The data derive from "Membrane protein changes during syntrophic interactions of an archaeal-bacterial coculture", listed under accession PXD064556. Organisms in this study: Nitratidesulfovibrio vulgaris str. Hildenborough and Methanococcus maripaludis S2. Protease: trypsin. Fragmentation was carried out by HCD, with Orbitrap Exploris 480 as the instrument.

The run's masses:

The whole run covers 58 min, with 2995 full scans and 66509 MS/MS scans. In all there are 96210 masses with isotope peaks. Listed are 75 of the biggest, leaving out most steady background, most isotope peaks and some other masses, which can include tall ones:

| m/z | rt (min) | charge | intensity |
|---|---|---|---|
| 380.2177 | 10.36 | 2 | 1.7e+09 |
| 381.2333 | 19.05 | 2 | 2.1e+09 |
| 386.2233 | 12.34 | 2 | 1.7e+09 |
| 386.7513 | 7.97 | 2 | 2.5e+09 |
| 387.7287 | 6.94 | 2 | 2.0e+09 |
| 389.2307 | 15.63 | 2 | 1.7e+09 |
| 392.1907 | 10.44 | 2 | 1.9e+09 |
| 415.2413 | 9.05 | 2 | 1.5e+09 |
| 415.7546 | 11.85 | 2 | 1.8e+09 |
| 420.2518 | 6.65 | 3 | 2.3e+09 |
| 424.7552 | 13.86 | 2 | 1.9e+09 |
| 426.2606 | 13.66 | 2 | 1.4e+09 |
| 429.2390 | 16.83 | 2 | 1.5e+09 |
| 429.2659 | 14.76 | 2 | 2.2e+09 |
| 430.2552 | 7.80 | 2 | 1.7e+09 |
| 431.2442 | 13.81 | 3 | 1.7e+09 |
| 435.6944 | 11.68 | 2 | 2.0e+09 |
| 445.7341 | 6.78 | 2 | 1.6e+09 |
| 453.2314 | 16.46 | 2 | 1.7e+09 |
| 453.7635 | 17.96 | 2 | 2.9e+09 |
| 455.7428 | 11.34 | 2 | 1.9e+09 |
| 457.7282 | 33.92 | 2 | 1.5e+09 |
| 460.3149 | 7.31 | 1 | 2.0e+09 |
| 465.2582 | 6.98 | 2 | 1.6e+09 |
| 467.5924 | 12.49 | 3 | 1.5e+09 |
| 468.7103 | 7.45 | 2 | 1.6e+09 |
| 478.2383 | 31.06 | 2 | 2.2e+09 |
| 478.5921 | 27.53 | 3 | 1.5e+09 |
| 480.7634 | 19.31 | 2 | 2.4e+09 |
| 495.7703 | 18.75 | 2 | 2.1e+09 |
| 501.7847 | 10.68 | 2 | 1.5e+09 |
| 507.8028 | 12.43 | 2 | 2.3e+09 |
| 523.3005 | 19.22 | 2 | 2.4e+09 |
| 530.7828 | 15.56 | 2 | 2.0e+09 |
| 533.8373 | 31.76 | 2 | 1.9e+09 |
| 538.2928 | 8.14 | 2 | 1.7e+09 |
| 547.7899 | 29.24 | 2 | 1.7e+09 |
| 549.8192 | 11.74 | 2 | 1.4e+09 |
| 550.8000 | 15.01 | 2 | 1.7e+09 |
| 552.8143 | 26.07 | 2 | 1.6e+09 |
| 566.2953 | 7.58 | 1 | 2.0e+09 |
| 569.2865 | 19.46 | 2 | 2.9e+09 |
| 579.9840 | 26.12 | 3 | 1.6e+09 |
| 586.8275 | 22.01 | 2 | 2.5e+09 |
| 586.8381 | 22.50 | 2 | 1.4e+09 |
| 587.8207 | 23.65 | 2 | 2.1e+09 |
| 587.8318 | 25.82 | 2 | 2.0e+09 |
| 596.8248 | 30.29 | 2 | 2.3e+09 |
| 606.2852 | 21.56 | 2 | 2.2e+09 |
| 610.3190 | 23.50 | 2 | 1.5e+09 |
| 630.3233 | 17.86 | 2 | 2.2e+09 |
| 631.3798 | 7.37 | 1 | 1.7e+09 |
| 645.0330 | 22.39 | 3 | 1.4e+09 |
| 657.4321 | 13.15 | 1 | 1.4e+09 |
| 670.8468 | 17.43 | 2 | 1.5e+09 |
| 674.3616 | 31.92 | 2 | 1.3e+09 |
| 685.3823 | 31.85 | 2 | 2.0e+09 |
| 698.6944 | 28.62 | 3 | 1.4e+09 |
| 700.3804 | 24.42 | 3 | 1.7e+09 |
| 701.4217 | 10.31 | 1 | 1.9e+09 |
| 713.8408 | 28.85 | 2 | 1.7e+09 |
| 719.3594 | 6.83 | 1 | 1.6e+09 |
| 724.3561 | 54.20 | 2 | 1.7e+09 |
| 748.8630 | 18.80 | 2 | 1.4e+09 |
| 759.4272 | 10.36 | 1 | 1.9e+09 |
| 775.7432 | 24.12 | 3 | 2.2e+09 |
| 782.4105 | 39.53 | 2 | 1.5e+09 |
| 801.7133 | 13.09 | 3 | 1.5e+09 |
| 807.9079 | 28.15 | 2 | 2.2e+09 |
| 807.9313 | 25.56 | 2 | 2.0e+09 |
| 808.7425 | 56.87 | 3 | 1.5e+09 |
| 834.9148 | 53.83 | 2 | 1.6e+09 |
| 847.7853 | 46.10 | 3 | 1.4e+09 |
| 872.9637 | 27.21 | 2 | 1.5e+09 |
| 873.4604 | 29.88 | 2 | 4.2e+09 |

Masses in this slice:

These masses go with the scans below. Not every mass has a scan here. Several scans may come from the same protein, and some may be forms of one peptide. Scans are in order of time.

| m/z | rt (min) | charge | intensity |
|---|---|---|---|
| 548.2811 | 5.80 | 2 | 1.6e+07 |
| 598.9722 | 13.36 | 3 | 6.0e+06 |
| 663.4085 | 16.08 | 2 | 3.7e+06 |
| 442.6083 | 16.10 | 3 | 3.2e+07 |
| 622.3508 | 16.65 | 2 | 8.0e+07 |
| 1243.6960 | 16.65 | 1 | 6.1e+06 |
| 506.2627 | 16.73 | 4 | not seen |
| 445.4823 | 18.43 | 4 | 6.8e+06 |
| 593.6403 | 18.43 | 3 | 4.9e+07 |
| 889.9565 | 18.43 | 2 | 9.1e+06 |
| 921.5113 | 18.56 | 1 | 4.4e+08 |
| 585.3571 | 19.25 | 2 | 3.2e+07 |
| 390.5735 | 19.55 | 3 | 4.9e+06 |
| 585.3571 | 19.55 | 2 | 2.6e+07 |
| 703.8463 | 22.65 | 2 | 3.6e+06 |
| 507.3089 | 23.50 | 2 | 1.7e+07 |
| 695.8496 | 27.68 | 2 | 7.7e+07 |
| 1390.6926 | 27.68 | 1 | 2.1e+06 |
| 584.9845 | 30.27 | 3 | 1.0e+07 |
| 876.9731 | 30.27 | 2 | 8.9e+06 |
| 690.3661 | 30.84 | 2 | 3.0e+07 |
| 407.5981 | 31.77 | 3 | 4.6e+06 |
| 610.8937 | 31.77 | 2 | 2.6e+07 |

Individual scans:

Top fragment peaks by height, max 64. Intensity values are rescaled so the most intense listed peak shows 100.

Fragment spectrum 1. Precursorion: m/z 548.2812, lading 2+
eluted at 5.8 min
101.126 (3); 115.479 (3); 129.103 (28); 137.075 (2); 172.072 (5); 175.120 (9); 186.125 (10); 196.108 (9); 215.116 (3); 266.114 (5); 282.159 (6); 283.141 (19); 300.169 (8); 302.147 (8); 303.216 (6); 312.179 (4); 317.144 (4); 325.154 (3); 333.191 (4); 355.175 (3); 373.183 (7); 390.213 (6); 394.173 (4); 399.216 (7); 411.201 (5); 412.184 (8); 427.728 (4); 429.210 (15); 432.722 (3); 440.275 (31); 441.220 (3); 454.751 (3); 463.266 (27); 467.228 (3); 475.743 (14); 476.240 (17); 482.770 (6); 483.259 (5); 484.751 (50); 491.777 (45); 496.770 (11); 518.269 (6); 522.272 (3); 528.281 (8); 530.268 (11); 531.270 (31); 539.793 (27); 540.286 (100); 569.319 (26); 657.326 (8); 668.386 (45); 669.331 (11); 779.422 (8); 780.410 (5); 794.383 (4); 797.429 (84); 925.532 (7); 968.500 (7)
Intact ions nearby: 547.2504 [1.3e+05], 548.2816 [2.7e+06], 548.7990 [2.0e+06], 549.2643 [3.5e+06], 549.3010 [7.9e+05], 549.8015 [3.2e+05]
Call: no peptide assigned
Some peaks fit a peptide that may have been co-isolated: NGKEVEHRK, 2+, precursor 548.80. Ions: b(2) 172.072, b(3) 300.169, y(2) 303.216, b(4) 429.210, y(3) 440.275, b(5) 528.281, y(4) 569.319, y(5) 668.386, b(7) 794.383, y(6) 797.429

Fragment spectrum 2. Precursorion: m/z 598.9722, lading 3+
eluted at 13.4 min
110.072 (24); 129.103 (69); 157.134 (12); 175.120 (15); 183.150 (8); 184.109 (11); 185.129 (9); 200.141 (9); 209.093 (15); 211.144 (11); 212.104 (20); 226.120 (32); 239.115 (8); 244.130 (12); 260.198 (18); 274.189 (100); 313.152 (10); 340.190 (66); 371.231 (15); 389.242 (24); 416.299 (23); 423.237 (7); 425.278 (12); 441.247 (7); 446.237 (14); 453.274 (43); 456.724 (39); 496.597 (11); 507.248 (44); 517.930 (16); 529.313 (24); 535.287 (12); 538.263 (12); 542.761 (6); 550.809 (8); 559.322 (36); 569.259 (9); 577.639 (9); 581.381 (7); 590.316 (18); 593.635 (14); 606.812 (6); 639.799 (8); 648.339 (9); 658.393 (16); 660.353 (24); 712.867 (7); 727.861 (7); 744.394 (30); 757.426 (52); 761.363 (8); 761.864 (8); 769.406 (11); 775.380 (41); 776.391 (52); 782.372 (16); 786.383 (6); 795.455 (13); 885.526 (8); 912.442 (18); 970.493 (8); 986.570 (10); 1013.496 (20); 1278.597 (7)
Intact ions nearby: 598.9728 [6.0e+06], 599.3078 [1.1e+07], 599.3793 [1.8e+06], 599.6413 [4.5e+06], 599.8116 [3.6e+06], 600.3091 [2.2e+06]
Call: DKPNQAQAM(ox)HVIGDVR (prob. 0.99)
Fragment matches:
  274.189 y(2)
  776.391 y(14) 2+
  559.322 y(5)
  226.120 b(2)-H2O
  744.394 y(14)-CH4SO 2+
  110.072 immonium H
  517.930 y(14) 3+
  658.393 y(6)
  175.120 y(1)
  446.237 y(4)
  795.455 y(7)
  244.130 b(2)
  569.259 b(10) 2+
  577.639 parent-CH4SO 3+
  761.864 b(14) 2+ 13C
  761.363 b(14) 2+
  727.861 y(13) 2+
  606.812 y(11) 2+
Likely co-fragmented peptide: AITHDMPGVTR, 2+, precursor 599.31. Ions: b(2) 185.129, b(4) 423.237, y(5) 529.313, b(5) 538.263, y(6) 660.353, y(7) 775.380, y(8) 912.442

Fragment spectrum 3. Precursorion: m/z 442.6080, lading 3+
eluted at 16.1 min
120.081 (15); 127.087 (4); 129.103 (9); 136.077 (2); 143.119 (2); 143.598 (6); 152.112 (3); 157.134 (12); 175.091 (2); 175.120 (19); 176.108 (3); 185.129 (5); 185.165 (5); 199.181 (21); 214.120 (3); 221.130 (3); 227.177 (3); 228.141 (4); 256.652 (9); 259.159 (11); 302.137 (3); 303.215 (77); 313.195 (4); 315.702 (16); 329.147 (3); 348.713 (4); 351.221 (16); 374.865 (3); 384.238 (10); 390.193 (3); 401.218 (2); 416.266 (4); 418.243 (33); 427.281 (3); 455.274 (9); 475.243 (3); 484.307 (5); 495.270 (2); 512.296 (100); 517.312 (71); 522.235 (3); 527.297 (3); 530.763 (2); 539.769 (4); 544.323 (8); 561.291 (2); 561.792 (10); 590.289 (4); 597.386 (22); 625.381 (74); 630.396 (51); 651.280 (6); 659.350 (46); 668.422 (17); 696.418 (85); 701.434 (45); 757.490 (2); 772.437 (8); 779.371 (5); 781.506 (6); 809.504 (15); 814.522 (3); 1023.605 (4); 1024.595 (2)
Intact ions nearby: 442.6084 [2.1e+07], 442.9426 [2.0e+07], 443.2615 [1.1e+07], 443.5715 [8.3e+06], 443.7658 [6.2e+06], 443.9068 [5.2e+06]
Call: RLNAGLAIVDKR (prob. 0.99)
Fragment matches:
  512.296 b(5)
  696.418 b(7)
  303.215 y(2)
  625.381 b(6)
  517.312 y(4)
  630.396 y(5)
  701.434 y(6)
  418.243 y(3)
  597.386 a(6)
  175.120 y(1)
  668.422 a(7)
  315.702 y(5) 2+
  351.221 y(6) 2+
  809.504 b(8)
  157.134 int(LA-CO)
  259.159 y(4) 2+
  384.238 b(3)
  256.652 b(5) 2+
  455.274 b(4)
  781.506 a(8)
  143.598 y(2)-NH3 2+
  185.129 int(LA)
  1023.605 b(10)
  127.087 b(2)-NH3 2+
  228.141 b(4) 2+
  313.195 b(6) 2+
  348.713 b(7) 2+
  427.281 a(4)
  814.522 y(7)
  152.112 y(2) 2+
  401.218 y(3)-NH3
  495.270 b(5)-NH3
Likely co-fragmented peptide: LIDQAGLR, 2+, precursor 443.26. Ions: b(2) 227.177, y(4) 416.266, y(5) 544.323, y(6) 659.350, y(7) 772.437

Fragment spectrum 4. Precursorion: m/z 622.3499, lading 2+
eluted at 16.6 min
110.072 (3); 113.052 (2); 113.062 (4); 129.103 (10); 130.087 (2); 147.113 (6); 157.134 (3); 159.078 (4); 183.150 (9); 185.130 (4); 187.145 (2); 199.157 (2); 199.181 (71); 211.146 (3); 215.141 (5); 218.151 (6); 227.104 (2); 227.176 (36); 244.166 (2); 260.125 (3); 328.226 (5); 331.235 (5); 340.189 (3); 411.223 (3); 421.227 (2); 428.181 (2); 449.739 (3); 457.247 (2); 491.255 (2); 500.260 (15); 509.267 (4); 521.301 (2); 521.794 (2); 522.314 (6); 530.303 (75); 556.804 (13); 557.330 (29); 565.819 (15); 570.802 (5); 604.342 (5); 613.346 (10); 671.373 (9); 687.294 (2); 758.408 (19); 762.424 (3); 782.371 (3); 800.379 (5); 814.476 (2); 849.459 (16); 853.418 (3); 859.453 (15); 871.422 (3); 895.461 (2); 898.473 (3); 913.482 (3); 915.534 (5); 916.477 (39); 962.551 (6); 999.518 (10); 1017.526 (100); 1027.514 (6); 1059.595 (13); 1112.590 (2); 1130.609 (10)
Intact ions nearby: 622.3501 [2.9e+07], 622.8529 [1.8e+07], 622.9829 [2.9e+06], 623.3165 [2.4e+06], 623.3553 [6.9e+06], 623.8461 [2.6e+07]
Call: ILTGTSNPELAK (prob. 0.99)
Fragment matches:
  1017.526 y(10)
  199.181 a(2)
  916.477 y(9)
  227.176 b(2)
  557.330 y(5)
  758.408 y(7)
  859.453 y(8)
  500.260 y(10)-H2O 2+
  556.804 y(11)-H2O 2+
  613.346 parent-H2O 2+
  999.518 y(10)-H2O
  1130.609 y(11)
  129.103 y(1)-H2O
  671.373 y(6)
  147.113 y(1)
  218.151 y(2)
  328.226 b(3)
  215.141 int(LT)
  331.235 y(3)
  159.078 int(TG)
  509.267 y(10) 2+
  260.125 int(TGT)
  898.473 y(9)-H2O
  449.739 y(9)-H2O 2+
  411.223 int(PELA)
  340.189 int(PEL)
  130.087 y(1)-NH3
  1112.590 y(11)-H2O
  895.461 b(9)-H2O
  187.145 int(LT-CO)
  421.227 y(8)-H2O 2+
  428.181 int(SNPE)
  227.104 int(PE)
Likely co-fragmented peptide: IAPISSRPFQK, 2+, precursor 622.36. Ions: b(2) 185.130, y(6) 762.424, y(7) 849.459, y(8) 962.551, y(9) 1059.595

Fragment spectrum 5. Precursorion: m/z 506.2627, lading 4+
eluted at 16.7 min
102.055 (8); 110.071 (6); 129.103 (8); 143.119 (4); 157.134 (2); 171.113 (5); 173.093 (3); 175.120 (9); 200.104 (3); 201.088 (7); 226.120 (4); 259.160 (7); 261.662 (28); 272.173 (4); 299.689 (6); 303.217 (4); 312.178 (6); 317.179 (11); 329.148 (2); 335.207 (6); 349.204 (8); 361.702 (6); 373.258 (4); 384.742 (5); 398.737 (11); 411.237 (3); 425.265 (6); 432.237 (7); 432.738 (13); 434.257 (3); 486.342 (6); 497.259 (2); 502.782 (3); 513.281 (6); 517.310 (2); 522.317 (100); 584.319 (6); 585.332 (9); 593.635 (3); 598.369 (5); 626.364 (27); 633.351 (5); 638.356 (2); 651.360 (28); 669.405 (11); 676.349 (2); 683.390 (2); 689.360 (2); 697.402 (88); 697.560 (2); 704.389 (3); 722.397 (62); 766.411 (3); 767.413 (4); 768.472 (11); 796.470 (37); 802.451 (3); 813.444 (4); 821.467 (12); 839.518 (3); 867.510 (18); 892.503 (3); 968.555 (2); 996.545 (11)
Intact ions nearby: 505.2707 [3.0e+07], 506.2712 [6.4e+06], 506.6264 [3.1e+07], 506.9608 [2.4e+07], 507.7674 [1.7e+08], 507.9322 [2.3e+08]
Call: DKPNQAQAMHVIGDVRDK (prob. 0.60)
Fragment matches:
  129.103 y(1)-H2O
  259.160 y(4) 2+
  110.071 immonium H
  226.120 b(2)-H2O
  802.451 y(7)
  593.635 y(16) 3+
  517.310 y(4)
  676.349 y(12)-NH3 2+
  689.360 y(6)
Likely co-fragmented peptide: IREGGLAVAEPLHR, 3+, precursor 506.63. Ions: y(1) 175.120, y(2) 312.178, y(3) 425.265, b(5) 513.281, y(4) 522.317, b(6) 626.364, y(5) 651.360, b(7) 697.402, y(6) 722.397, b(8) 796.470, y(7) 821.467, b(9) 867.510, y(8) 892.503, b(10) 996.545

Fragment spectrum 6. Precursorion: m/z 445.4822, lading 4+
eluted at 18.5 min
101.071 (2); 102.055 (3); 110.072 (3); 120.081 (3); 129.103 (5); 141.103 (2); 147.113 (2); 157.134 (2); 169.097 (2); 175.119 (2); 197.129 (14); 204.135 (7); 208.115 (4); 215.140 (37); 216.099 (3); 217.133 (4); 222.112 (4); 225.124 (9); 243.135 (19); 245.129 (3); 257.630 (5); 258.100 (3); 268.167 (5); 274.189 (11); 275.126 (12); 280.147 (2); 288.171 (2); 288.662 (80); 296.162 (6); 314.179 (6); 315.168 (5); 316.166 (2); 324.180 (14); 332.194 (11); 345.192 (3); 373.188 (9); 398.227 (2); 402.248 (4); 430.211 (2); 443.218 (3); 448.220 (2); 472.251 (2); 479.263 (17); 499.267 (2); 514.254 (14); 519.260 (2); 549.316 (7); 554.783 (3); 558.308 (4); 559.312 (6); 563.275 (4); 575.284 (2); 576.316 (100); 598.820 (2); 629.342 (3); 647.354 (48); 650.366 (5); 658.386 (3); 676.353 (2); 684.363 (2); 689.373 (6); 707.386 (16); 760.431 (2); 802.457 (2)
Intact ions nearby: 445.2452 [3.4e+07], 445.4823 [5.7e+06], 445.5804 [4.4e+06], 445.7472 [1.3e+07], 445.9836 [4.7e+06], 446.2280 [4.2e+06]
Relative to scan 2, this peptide measures about 16.00 Da lighter. The peaks in common include scan 2's y(1), y(2), y(5) and y(6). Shifted by that mass, divided by the ion's charge: scan 2's y(11) 2+ to 598.820.
Call: DKPNQAQAMHVIGDVR (prob. 0.90)
Fragment matches:
  274.189 y(2)
  559.312 y(5)
  658.386 y(6)
  110.072 immonium H
  554.783 y(10)-NH3 2+
  101.071 immonium Q
  175.119 y(1)
  398.227 y(7) 2+
  499.267 y(9) 2+
  598.820 y(11) 2+
Likely co-fragmented peptide: ELAPFQGK, 2+, precursor 445.25. Ions: y(1) 147.113, y(2) 204.135, b(2) 243.135, y(3) 332.194, y(4) 479.263, y(5) 576.316, y(6) 647.354, y(7) 760.431

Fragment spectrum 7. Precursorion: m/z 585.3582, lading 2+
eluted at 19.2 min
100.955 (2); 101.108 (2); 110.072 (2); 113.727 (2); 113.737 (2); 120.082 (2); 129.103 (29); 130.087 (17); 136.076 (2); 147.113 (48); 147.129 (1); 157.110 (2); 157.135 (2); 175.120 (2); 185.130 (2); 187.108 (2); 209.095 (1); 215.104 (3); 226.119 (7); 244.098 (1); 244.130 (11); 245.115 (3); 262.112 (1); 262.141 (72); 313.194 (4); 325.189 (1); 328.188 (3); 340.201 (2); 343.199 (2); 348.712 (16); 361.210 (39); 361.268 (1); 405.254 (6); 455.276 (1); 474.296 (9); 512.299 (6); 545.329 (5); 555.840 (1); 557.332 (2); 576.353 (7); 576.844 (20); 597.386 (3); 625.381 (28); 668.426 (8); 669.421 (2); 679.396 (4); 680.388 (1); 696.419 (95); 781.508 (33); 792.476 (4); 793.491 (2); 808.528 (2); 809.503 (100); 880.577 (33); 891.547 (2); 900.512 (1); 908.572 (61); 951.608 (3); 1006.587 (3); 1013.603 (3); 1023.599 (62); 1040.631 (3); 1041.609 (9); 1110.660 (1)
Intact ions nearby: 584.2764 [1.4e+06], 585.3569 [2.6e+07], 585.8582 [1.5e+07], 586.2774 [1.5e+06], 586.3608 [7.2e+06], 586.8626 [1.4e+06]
Compared with scan 3, this peptide measures about 156.10 Da lighter. Recurring here: that scan's b(4), b(5), b(6), b(6) 2+, b(7), b(7) 2+, b(8) and b(10). Moved by the same mass: that scan's y(2) to 147.113 (y(1) here), y(3) to 262.141 (y(2) here), y(4) to 361.210 (y(3) here), y(5) to 474.296 (y(4) here), y(6) to 545.329 (y(5) here).
Call: RLNAGLAIVDK (prob. 0.99)
Fragment matches:
  809.503 b(8)
  696.419 b(7)
  262.141 y(2)
  1023.599 b(10)
  908.572 b(9)
  147.113 y(1)
  361.210 y(3)
  880.577 a(9)
  781.508 a(8)
  129.103 y(1)-H2O
  625.381 b(6)
  576.844 parent-NH3 2+
  130.087 y(1)-NH3
  348.712 b(7) 2+
  244.130 y(2)-H2O
  474.296 y(4)
  668.426 a(7)
  576.353 parent-H2O 2+
  512.299 b(5)
  405.254 b(8) 2+
  545.329 y(5)
  679.396 b(7)-NH3
  792.476 b(8)-NH3
  313.194 b(6) 2+
  245.115 y(2)-NH3
  597.386 a(6)
  328.188 int(IVD)
  215.104 int(VD)
  1013.603 y(10)
  343.199 y(3)-H2O
  891.547 b(9)-NH3
  101.108 immonium K
  157.135 int(LA-CO)
  340.201 b(7)-NH3 2+
  187.108 int(VD-CO)
  185.130 int(LA)
  900.512 y(9)
  455.276 b(4)

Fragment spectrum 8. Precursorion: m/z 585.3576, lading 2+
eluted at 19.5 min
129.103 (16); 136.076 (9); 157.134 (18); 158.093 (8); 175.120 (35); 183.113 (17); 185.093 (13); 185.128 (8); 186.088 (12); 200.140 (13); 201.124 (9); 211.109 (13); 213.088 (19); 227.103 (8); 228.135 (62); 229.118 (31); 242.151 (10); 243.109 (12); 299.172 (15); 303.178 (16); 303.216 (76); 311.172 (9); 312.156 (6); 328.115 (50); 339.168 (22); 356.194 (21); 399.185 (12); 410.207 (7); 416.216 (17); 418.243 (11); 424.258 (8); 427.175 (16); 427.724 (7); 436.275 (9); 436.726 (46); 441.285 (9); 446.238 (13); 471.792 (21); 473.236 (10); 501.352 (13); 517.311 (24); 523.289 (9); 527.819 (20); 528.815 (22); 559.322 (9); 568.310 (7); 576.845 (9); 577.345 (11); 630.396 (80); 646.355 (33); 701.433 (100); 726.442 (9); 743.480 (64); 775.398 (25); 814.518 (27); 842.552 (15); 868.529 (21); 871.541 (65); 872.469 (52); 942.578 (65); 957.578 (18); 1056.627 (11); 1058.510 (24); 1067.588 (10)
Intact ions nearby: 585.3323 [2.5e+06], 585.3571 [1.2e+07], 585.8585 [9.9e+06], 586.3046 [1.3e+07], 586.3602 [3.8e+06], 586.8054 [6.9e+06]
Against scan 3, the neutral mass is about 156.10 Da lighter. Shared peaks include scan 3's y(1), y(2), y(3), y(4), y(5), y(6) and y(7). Moved by the same mass: scan 3's b(3) to 228.135 (b(2) here), b(4) to 299.172 (b(3) here), b(5) to 356.194 (b(4) here).
Call: LNAGLAIVDKR (prob. 0.99)
Fragment matches:
  701.433 y(6)
  630.396 y(5)
  303.216 y(2)
  871.541 y(8)
  942.578 y(9)
  228.135 b(2)
  175.120 y(1)
  814.518 y(7)
  517.311 y(4)
  528.815 y(10) 2+
  339.168 b(4)-NH3
  356.194 b(4)
  471.792 y(9) 2+
  157.134 int(LA-CO)
  299.172 b(3)
  211.109 b(2)-NH3
  200.140 a(2)
  186.088 int(NA)
  243.109 int(NAG)
  418.243 y(3)
  1056.627 y(10)
  577.345 parent-NH3 2+ 13C
  242.151 int(AGL)
  523.289 b(6)-NH3
  576.845 parent-NH3 2+
  436.275 y(8) 2+
  185.128 int(LA)
  158.093 y(1)-NH3
Likely co-fragmented peptide: IDAPESLAAER, 2+, precursor 586.30. Ions: b(2) 229.118, y(4) 446.238, y(5) 559.322, y(6) 646.355, y(7) 775.398, y(10) 1058.510

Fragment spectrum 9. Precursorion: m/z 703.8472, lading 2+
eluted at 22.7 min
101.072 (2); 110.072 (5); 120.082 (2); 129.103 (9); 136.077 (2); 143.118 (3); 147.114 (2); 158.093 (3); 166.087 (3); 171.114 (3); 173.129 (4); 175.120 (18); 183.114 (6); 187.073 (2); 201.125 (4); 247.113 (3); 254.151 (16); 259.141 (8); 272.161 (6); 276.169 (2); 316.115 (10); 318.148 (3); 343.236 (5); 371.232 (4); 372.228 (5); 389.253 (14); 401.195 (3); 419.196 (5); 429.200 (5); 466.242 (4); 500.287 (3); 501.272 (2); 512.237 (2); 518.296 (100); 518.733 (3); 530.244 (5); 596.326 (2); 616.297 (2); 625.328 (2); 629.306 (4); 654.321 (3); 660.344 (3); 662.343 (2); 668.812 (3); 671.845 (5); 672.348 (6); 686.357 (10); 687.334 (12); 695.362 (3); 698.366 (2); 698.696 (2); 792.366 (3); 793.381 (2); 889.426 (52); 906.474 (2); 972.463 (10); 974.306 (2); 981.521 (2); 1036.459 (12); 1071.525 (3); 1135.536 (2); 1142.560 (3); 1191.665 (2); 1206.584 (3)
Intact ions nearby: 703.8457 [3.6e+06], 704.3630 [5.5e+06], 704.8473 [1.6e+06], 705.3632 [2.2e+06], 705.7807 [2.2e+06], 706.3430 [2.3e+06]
Call: VTAVM(ox)PYYGYAR (prob. 0.99)
Fragment matches:
  889.426 y(7)
  175.120 y(1)
  254.151 b(3)-H2O
  1036.459 y(8)
  972.463 y(8)-CH4SO
  272.161 b(3)
  183.114 b(2)-H2O
  672.348 parent-CH4SO 2+ 13C
  671.845 parent-CH4SO 2+
  419.196 int(TAVM(ox))
  343.236 a(4)
  629.306 y(5)
  371.232 b(4)
  201.125 b(2)
  173.129 a(2)
  466.242 y(4)
  318.148 int(AVM(ox))
  158.093 y(1)-NH3
  518.733 y(8) 2+
  654.321 y(11) 2+
  792.366 y(6)
  1206.584 y(10)
  1071.525 y(9)-CH4SO
  1135.536 y(9)
  136.077 immonium Y

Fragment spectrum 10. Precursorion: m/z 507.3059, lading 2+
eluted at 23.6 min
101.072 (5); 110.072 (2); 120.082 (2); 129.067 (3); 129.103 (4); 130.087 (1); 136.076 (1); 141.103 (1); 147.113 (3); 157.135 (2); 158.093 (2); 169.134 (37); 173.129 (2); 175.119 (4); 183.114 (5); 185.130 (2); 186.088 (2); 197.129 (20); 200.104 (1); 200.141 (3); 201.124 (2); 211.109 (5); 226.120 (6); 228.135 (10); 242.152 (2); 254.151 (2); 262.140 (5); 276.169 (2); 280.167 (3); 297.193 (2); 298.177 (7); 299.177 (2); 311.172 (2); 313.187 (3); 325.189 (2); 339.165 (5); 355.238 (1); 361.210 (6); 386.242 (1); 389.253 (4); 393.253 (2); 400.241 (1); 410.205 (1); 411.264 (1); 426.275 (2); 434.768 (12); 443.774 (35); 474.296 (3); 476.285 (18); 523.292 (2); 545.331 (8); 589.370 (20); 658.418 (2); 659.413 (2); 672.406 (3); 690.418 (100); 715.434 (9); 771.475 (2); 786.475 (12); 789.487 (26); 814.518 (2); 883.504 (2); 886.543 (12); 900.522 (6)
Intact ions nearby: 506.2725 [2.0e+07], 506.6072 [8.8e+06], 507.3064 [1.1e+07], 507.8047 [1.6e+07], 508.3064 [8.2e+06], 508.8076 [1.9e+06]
Compared with scan 8, the neutral mass is about 156.10 Da lighter. The peaks in common include scan 8's b(2) and b(3). Moved by the same mass: scan 8's y(2) to 147.113 (y(1) here), y(3) to 262.140 (y(2) here), y(4) to 361.210 (y(3) here), y(5) to 474.296 (y(4) here), y(6) to 545.331 (y(5) here).
Call: LNAGLAIVDK (prob. 0.99)
Fragment matches:
  786.475 y(8)
  228.135 b(2)
  715.434 y(7)
  545.331 y(5)
  361.210 y(3)
  900.522 y(9)
  211.109 b(2)-NH3
  262.140 y(2)
  339.165 b(4)-NH3
  129.103 y(1)-H2O
  474.296 y(4)
  147.113 y(1)
  200.141 a(2)
  658.418 y(6)
  299.177 b(3)
  883.504 y(9)-NH3
  523.292 b(6)-NH3
  130.087 y(1)-NH3

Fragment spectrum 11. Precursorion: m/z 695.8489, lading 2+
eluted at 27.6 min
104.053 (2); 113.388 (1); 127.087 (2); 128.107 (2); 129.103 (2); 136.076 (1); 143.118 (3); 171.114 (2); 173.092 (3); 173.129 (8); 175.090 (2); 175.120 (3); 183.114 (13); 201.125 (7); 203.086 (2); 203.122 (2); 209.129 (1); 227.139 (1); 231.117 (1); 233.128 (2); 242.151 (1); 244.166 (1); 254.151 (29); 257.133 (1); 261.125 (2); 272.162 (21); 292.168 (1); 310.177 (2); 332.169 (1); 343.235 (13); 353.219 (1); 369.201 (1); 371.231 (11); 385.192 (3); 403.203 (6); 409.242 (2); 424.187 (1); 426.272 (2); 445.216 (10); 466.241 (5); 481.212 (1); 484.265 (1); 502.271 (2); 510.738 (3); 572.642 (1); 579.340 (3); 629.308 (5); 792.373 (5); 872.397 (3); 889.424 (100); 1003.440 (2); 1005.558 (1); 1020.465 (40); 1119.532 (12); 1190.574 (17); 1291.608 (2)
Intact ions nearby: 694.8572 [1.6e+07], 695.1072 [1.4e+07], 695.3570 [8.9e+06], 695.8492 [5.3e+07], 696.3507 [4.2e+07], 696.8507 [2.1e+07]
Compared with scan 9, this peptide measures about 16.00 Da lighter. Recurring here: scan 9's b(2), b(3), b(4), y(1), y(4), y(5), y(6) and y(7). Moved by the same mass, divided by the ion's charge: scan 9's y(8) to 1020.465, y(8) 2+ to 510.738, y(9) to 1119.532, y(10) to 1190.574.
Call: VTAVMPYYGYAR (prob. 0.99)
Fragment matches:
  889.424 y(7)
  1020.465 y(8)
  254.151 b(3)-H2O
  272.162 b(3)
  1190.574 y(10)
  343.235 a(4)
  183.114 b(2)-H2O
  1119.532 y(9)
  371.231 b(4)
  445.216 y(7) 2+
  173.129 a(2)
  201.125 b(2)
  403.203 int(TAVM)
  792.373 y(6)
  629.308 y(5)
  466.241 y(4)
  872.397 y(7)-NH3
  510.738 y(8) 2+
  175.120 y(1)
  143.118 int(AV-CO)
  173.092 int(TA)
  104.053 immonium M
  1291.608 y(11)
  1003.440 y(8)-NH3
  261.125 int(PY)
  203.122 int(VM-CO)
  171.114 int(AV)
  502.271 b(5)
  233.128 int(PY-CO)
  231.117 int(VM)
  481.212 int(PYYG)
  353.219 b(4)-H2O
  424.187 int(PYY)
  244.166 a(3)
  484.265 b(5)-H2O
  136.076 immonium Y

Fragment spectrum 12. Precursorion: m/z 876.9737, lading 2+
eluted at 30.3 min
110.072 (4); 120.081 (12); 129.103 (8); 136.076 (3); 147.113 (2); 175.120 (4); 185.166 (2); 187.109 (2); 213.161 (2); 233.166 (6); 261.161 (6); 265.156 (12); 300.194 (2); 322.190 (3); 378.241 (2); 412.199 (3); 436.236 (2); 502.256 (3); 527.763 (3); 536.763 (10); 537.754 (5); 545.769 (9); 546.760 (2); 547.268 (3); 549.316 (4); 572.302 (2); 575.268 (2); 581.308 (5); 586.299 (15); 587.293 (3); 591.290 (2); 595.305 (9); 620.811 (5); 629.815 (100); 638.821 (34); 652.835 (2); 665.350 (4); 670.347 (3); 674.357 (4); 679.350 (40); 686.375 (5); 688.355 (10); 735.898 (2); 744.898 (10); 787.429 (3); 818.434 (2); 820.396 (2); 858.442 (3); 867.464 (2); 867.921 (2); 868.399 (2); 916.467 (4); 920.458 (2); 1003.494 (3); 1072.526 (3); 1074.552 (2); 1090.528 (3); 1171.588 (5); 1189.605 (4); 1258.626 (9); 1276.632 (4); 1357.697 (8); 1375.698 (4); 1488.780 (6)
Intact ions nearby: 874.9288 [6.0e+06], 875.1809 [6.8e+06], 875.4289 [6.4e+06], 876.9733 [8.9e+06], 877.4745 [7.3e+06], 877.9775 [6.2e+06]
Call: AIHNIHTESSVSVLFV (prob. 0.99)
Fragment matches:
  629.815 b(12)-H2O 2+
  679.350 b(13)-H2O 2+
  638.821 b(12) 2+
  586.299 b(11)-H2O 2+
  265.156 y(2)
  120.081 immonium F
  536.763 b(10)-H2O 2+
  688.355 b(13) 2+
  744.898 b(14) 2+
  595.305 b(11) 2+
  1258.626 b(12)-H2O
  545.769 b(10) 2+
  1357.697 b(13)-H2O
  261.161 int(LF)
  1488.780 b(14)
  233.166 int(LF-CO)
  1171.588 b(11)-H2O
  686.375 b(6)
  110.072 immonium H
  916.467 b(8)
  1375.698 b(13)
  1276.632 b(12)
  549.316 b(5)
  1189.605 b(11)
  502.256 b(9) 2+
  1072.526 b(10)-H2O
  322.190 b(3)
  1003.494 b(9)
  1090.528 b(10)
  787.429 b(7)
  436.236 b(4)
  185.166 int(VL-CO)
  735.898 b(14)-H2O 2+
  213.161 int(VL)
  818.434 b(15) 2+
  187.109 int(SV)
  378.241 y(3)
  300.194 int(SVL)

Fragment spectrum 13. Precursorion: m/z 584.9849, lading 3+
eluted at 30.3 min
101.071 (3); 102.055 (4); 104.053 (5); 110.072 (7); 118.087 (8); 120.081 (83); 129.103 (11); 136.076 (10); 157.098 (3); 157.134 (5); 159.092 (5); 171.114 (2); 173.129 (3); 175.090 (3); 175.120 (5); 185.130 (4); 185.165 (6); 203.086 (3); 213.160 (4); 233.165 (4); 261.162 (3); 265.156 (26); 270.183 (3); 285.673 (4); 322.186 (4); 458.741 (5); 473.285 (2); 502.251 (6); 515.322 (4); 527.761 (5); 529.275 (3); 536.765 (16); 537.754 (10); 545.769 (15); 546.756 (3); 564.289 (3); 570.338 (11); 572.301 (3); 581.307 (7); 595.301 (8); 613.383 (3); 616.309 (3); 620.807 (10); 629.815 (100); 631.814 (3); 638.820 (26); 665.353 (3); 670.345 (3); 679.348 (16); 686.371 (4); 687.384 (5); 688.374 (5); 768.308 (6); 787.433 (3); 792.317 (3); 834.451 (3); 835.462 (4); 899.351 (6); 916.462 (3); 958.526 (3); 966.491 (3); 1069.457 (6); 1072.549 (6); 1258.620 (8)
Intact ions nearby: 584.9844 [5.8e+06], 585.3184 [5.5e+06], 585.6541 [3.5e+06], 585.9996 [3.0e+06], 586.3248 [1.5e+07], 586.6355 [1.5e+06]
The same neutral mass as scan 12, at another charge and at about the same time. Shared peaks include that scan's b(6), b(7), b(8), b(9) 2+, b(10) 2+, b(11) 2+, b(12) 2+ and y(2).
Call: AIHNIHTESSVSVLFV (prob. 0.99)
Fragment matches:
  629.815 b(12)-H2O 2+
  120.081 immonium F
  638.820 b(12) 2+
  265.156 y(2)
  536.765 b(10)-H2O 2+
  679.348 b(13)-H2O 2+
  545.769 b(10) 2+
  118.087 y(1)
  1258.620 b(12)-H2O
  595.301 b(11) 2+
  110.072 immonium H
  502.251 b(9) 2+
  185.165 int(VL-CO)
  458.741 b(8) 2+
  157.134 a(2)
  322.186 b(3)
  213.160 int(VL)
  233.165 int(LF-CO)
  686.371 b(6)
  185.130 b(2)
  102.055 immonium E
  261.162 int(LF)
  916.462 b(8)
  787.433 b(7)

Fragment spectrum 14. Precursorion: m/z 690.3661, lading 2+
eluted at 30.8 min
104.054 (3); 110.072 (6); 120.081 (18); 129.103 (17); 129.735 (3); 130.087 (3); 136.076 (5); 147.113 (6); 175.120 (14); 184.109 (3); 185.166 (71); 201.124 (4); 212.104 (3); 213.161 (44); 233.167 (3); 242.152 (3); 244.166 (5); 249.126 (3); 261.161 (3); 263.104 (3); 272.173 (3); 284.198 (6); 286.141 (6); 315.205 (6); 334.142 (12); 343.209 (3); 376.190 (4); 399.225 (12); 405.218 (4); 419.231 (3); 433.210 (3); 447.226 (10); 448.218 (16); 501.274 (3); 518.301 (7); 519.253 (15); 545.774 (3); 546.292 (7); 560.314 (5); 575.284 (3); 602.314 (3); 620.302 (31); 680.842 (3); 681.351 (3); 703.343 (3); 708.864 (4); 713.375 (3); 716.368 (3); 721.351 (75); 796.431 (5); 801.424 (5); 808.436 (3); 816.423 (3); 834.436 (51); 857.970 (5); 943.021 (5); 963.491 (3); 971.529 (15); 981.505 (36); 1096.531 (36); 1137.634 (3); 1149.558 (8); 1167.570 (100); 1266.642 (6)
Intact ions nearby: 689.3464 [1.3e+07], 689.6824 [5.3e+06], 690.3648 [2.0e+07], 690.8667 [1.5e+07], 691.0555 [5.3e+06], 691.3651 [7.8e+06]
Call: LVADFLTTAGTDR (prob. 0.99)
Fragment matches:
  1167.570 y(11)
  721.351 y(7)
  185.166 a(2)
  834.436 y(8)
  213.161 b(2)
  981.505 y(9)
  1096.531 y(10)
  620.302 y(6)
  120.081 immonium F
  448.218 y(4)
  971.529 b(10)-H2O
  519.253 y(5)
  175.120 y(1)
  399.225 b(4)
  334.142 int(ADF)
  447.226 int(ADFL)
  1149.558 y(11)-H2O
  546.292 b(5)
  518.301 a(5)
  286.141 int(VAD)
  1266.642 y(12)
  284.198 b(3)
  376.190 int(DFL)
  261.161 int(FL)
  433.210 int(VADF)
  233.167 int(FL-CO)
  703.343 y(7)-H2O
  816.423 y(8)-H2O
  263.104 int(DF)
  575.284 y(11)-H2O 2+
  963.491 y(9)-H2O

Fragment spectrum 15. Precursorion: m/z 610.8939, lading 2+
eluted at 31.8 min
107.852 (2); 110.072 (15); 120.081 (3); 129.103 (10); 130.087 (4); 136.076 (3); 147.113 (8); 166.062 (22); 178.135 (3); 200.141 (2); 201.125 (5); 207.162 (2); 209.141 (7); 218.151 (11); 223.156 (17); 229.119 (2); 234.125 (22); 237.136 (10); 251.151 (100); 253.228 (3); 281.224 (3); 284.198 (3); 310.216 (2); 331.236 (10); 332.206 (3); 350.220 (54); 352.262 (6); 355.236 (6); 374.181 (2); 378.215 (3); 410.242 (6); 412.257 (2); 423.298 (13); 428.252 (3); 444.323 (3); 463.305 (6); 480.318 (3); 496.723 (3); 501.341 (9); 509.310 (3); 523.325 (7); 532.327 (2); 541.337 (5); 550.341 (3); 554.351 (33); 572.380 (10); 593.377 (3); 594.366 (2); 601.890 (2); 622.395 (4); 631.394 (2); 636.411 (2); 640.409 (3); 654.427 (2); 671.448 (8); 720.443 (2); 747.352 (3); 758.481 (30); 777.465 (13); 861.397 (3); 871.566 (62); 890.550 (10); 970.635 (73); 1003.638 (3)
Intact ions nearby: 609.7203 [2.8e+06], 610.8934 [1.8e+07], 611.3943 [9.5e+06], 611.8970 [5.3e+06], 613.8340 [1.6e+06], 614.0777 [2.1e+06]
Call: LHVLSVAGLLAK (prob. 0.99)
Fragment matches:
  251.151 b(2)
  970.635 y(10)
  871.566 y(9)
  350.220 b(3)
  554.351 y(11) 2+
  758.481 y(8)
  223.156 a(2)
  110.072 immonium H
  777.465 b(8)
  218.151 y(2)
  572.380 y(6)
  331.236 y(3)
  237.136 int(HV)
  129.103 y(1)-H2O
  890.550 b(9)
  501.341 y(5)
  671.448 y(7)
  147.113 y(1)
  209.141 int(HV-CO)
  463.305 b(4)
  355.236 int(AGLL)
  201.125 y(2)-NH3
  130.087 y(1)-NH3
  332.206 b(3)-H2O
  550.341 b(5)
  444.323 y(4)
  284.198 int(GLL)
  1003.638 b(10)
  631.394 b(6)-H2O
  654.427 y(7)-NH3
  720.443 b(7)
  532.327 b(5)-H2O
  200.141 y(2)-H2O
  601.890 parent-H2O 2+

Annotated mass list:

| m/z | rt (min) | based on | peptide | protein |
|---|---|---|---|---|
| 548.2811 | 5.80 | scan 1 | no label | - |
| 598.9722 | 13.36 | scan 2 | DKPNQAQAM(ox)HVIGDVR | prsA |
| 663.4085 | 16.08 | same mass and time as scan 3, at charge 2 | RLNAGLAIVDKR | prsA |
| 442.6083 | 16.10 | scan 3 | RLNAGLAIVDKR | prsA |
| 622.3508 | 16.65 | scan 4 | ILTGTSNPELAK | prsA |
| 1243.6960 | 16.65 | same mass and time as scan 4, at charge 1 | ILTGTSNPELAK | prsA |
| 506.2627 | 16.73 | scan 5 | DKPNQAQAMHVIGDVRDK (uncertain) | prsA, if the peptide is right |
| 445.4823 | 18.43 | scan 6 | DKPNQAQAMHVIGDVR | prsA |
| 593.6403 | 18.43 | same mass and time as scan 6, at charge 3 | DKPNQAQAMHVIGDVR | prsA |
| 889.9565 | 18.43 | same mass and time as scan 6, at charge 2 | DKPNQAQAMHVIGDVR | prsA |
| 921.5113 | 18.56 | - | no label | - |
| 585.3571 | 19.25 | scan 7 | RLNAGLAIVDK | prsA |
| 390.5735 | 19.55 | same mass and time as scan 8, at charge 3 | LNAGLAIVDKR | prsA |
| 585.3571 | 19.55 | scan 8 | LNAGLAIVDKR | prsA |
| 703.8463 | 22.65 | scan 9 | VTAVM(ox)PYYGYAR | prsA |
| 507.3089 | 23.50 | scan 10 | LNAGLAIVDK | prsA |
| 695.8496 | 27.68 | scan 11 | VTAVMPYYGYAR | prsA |
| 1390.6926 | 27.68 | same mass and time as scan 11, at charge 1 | VTAVMPYYGYAR | prsA |
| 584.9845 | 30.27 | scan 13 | AIHNIHTESSVSVLFV | prsA |
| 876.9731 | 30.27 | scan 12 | AIHNIHTESSVSVLFV | prsA |
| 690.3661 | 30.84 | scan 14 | LVADFLTTAGTDR | prsA |
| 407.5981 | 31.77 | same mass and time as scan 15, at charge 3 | LHVLSVAGLLAK | prsA |
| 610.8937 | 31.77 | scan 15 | LHVLSVAGLLAK | prsA |

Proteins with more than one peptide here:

- Scans 2, 3, 4, 6, 7, 8, 9, 10, 11, 12, 13, 14 and 15: 10 peptides of Ribose-phosphate pyrophosphokinase (prsA, Q72BQ9, Nitratidesulfovibrio vulgaris). These scans cover residues 7-18, 86-97, 112-124, 182-193, 195-210 and 285-312 of its 312 residues. Scan 5 may belong here too.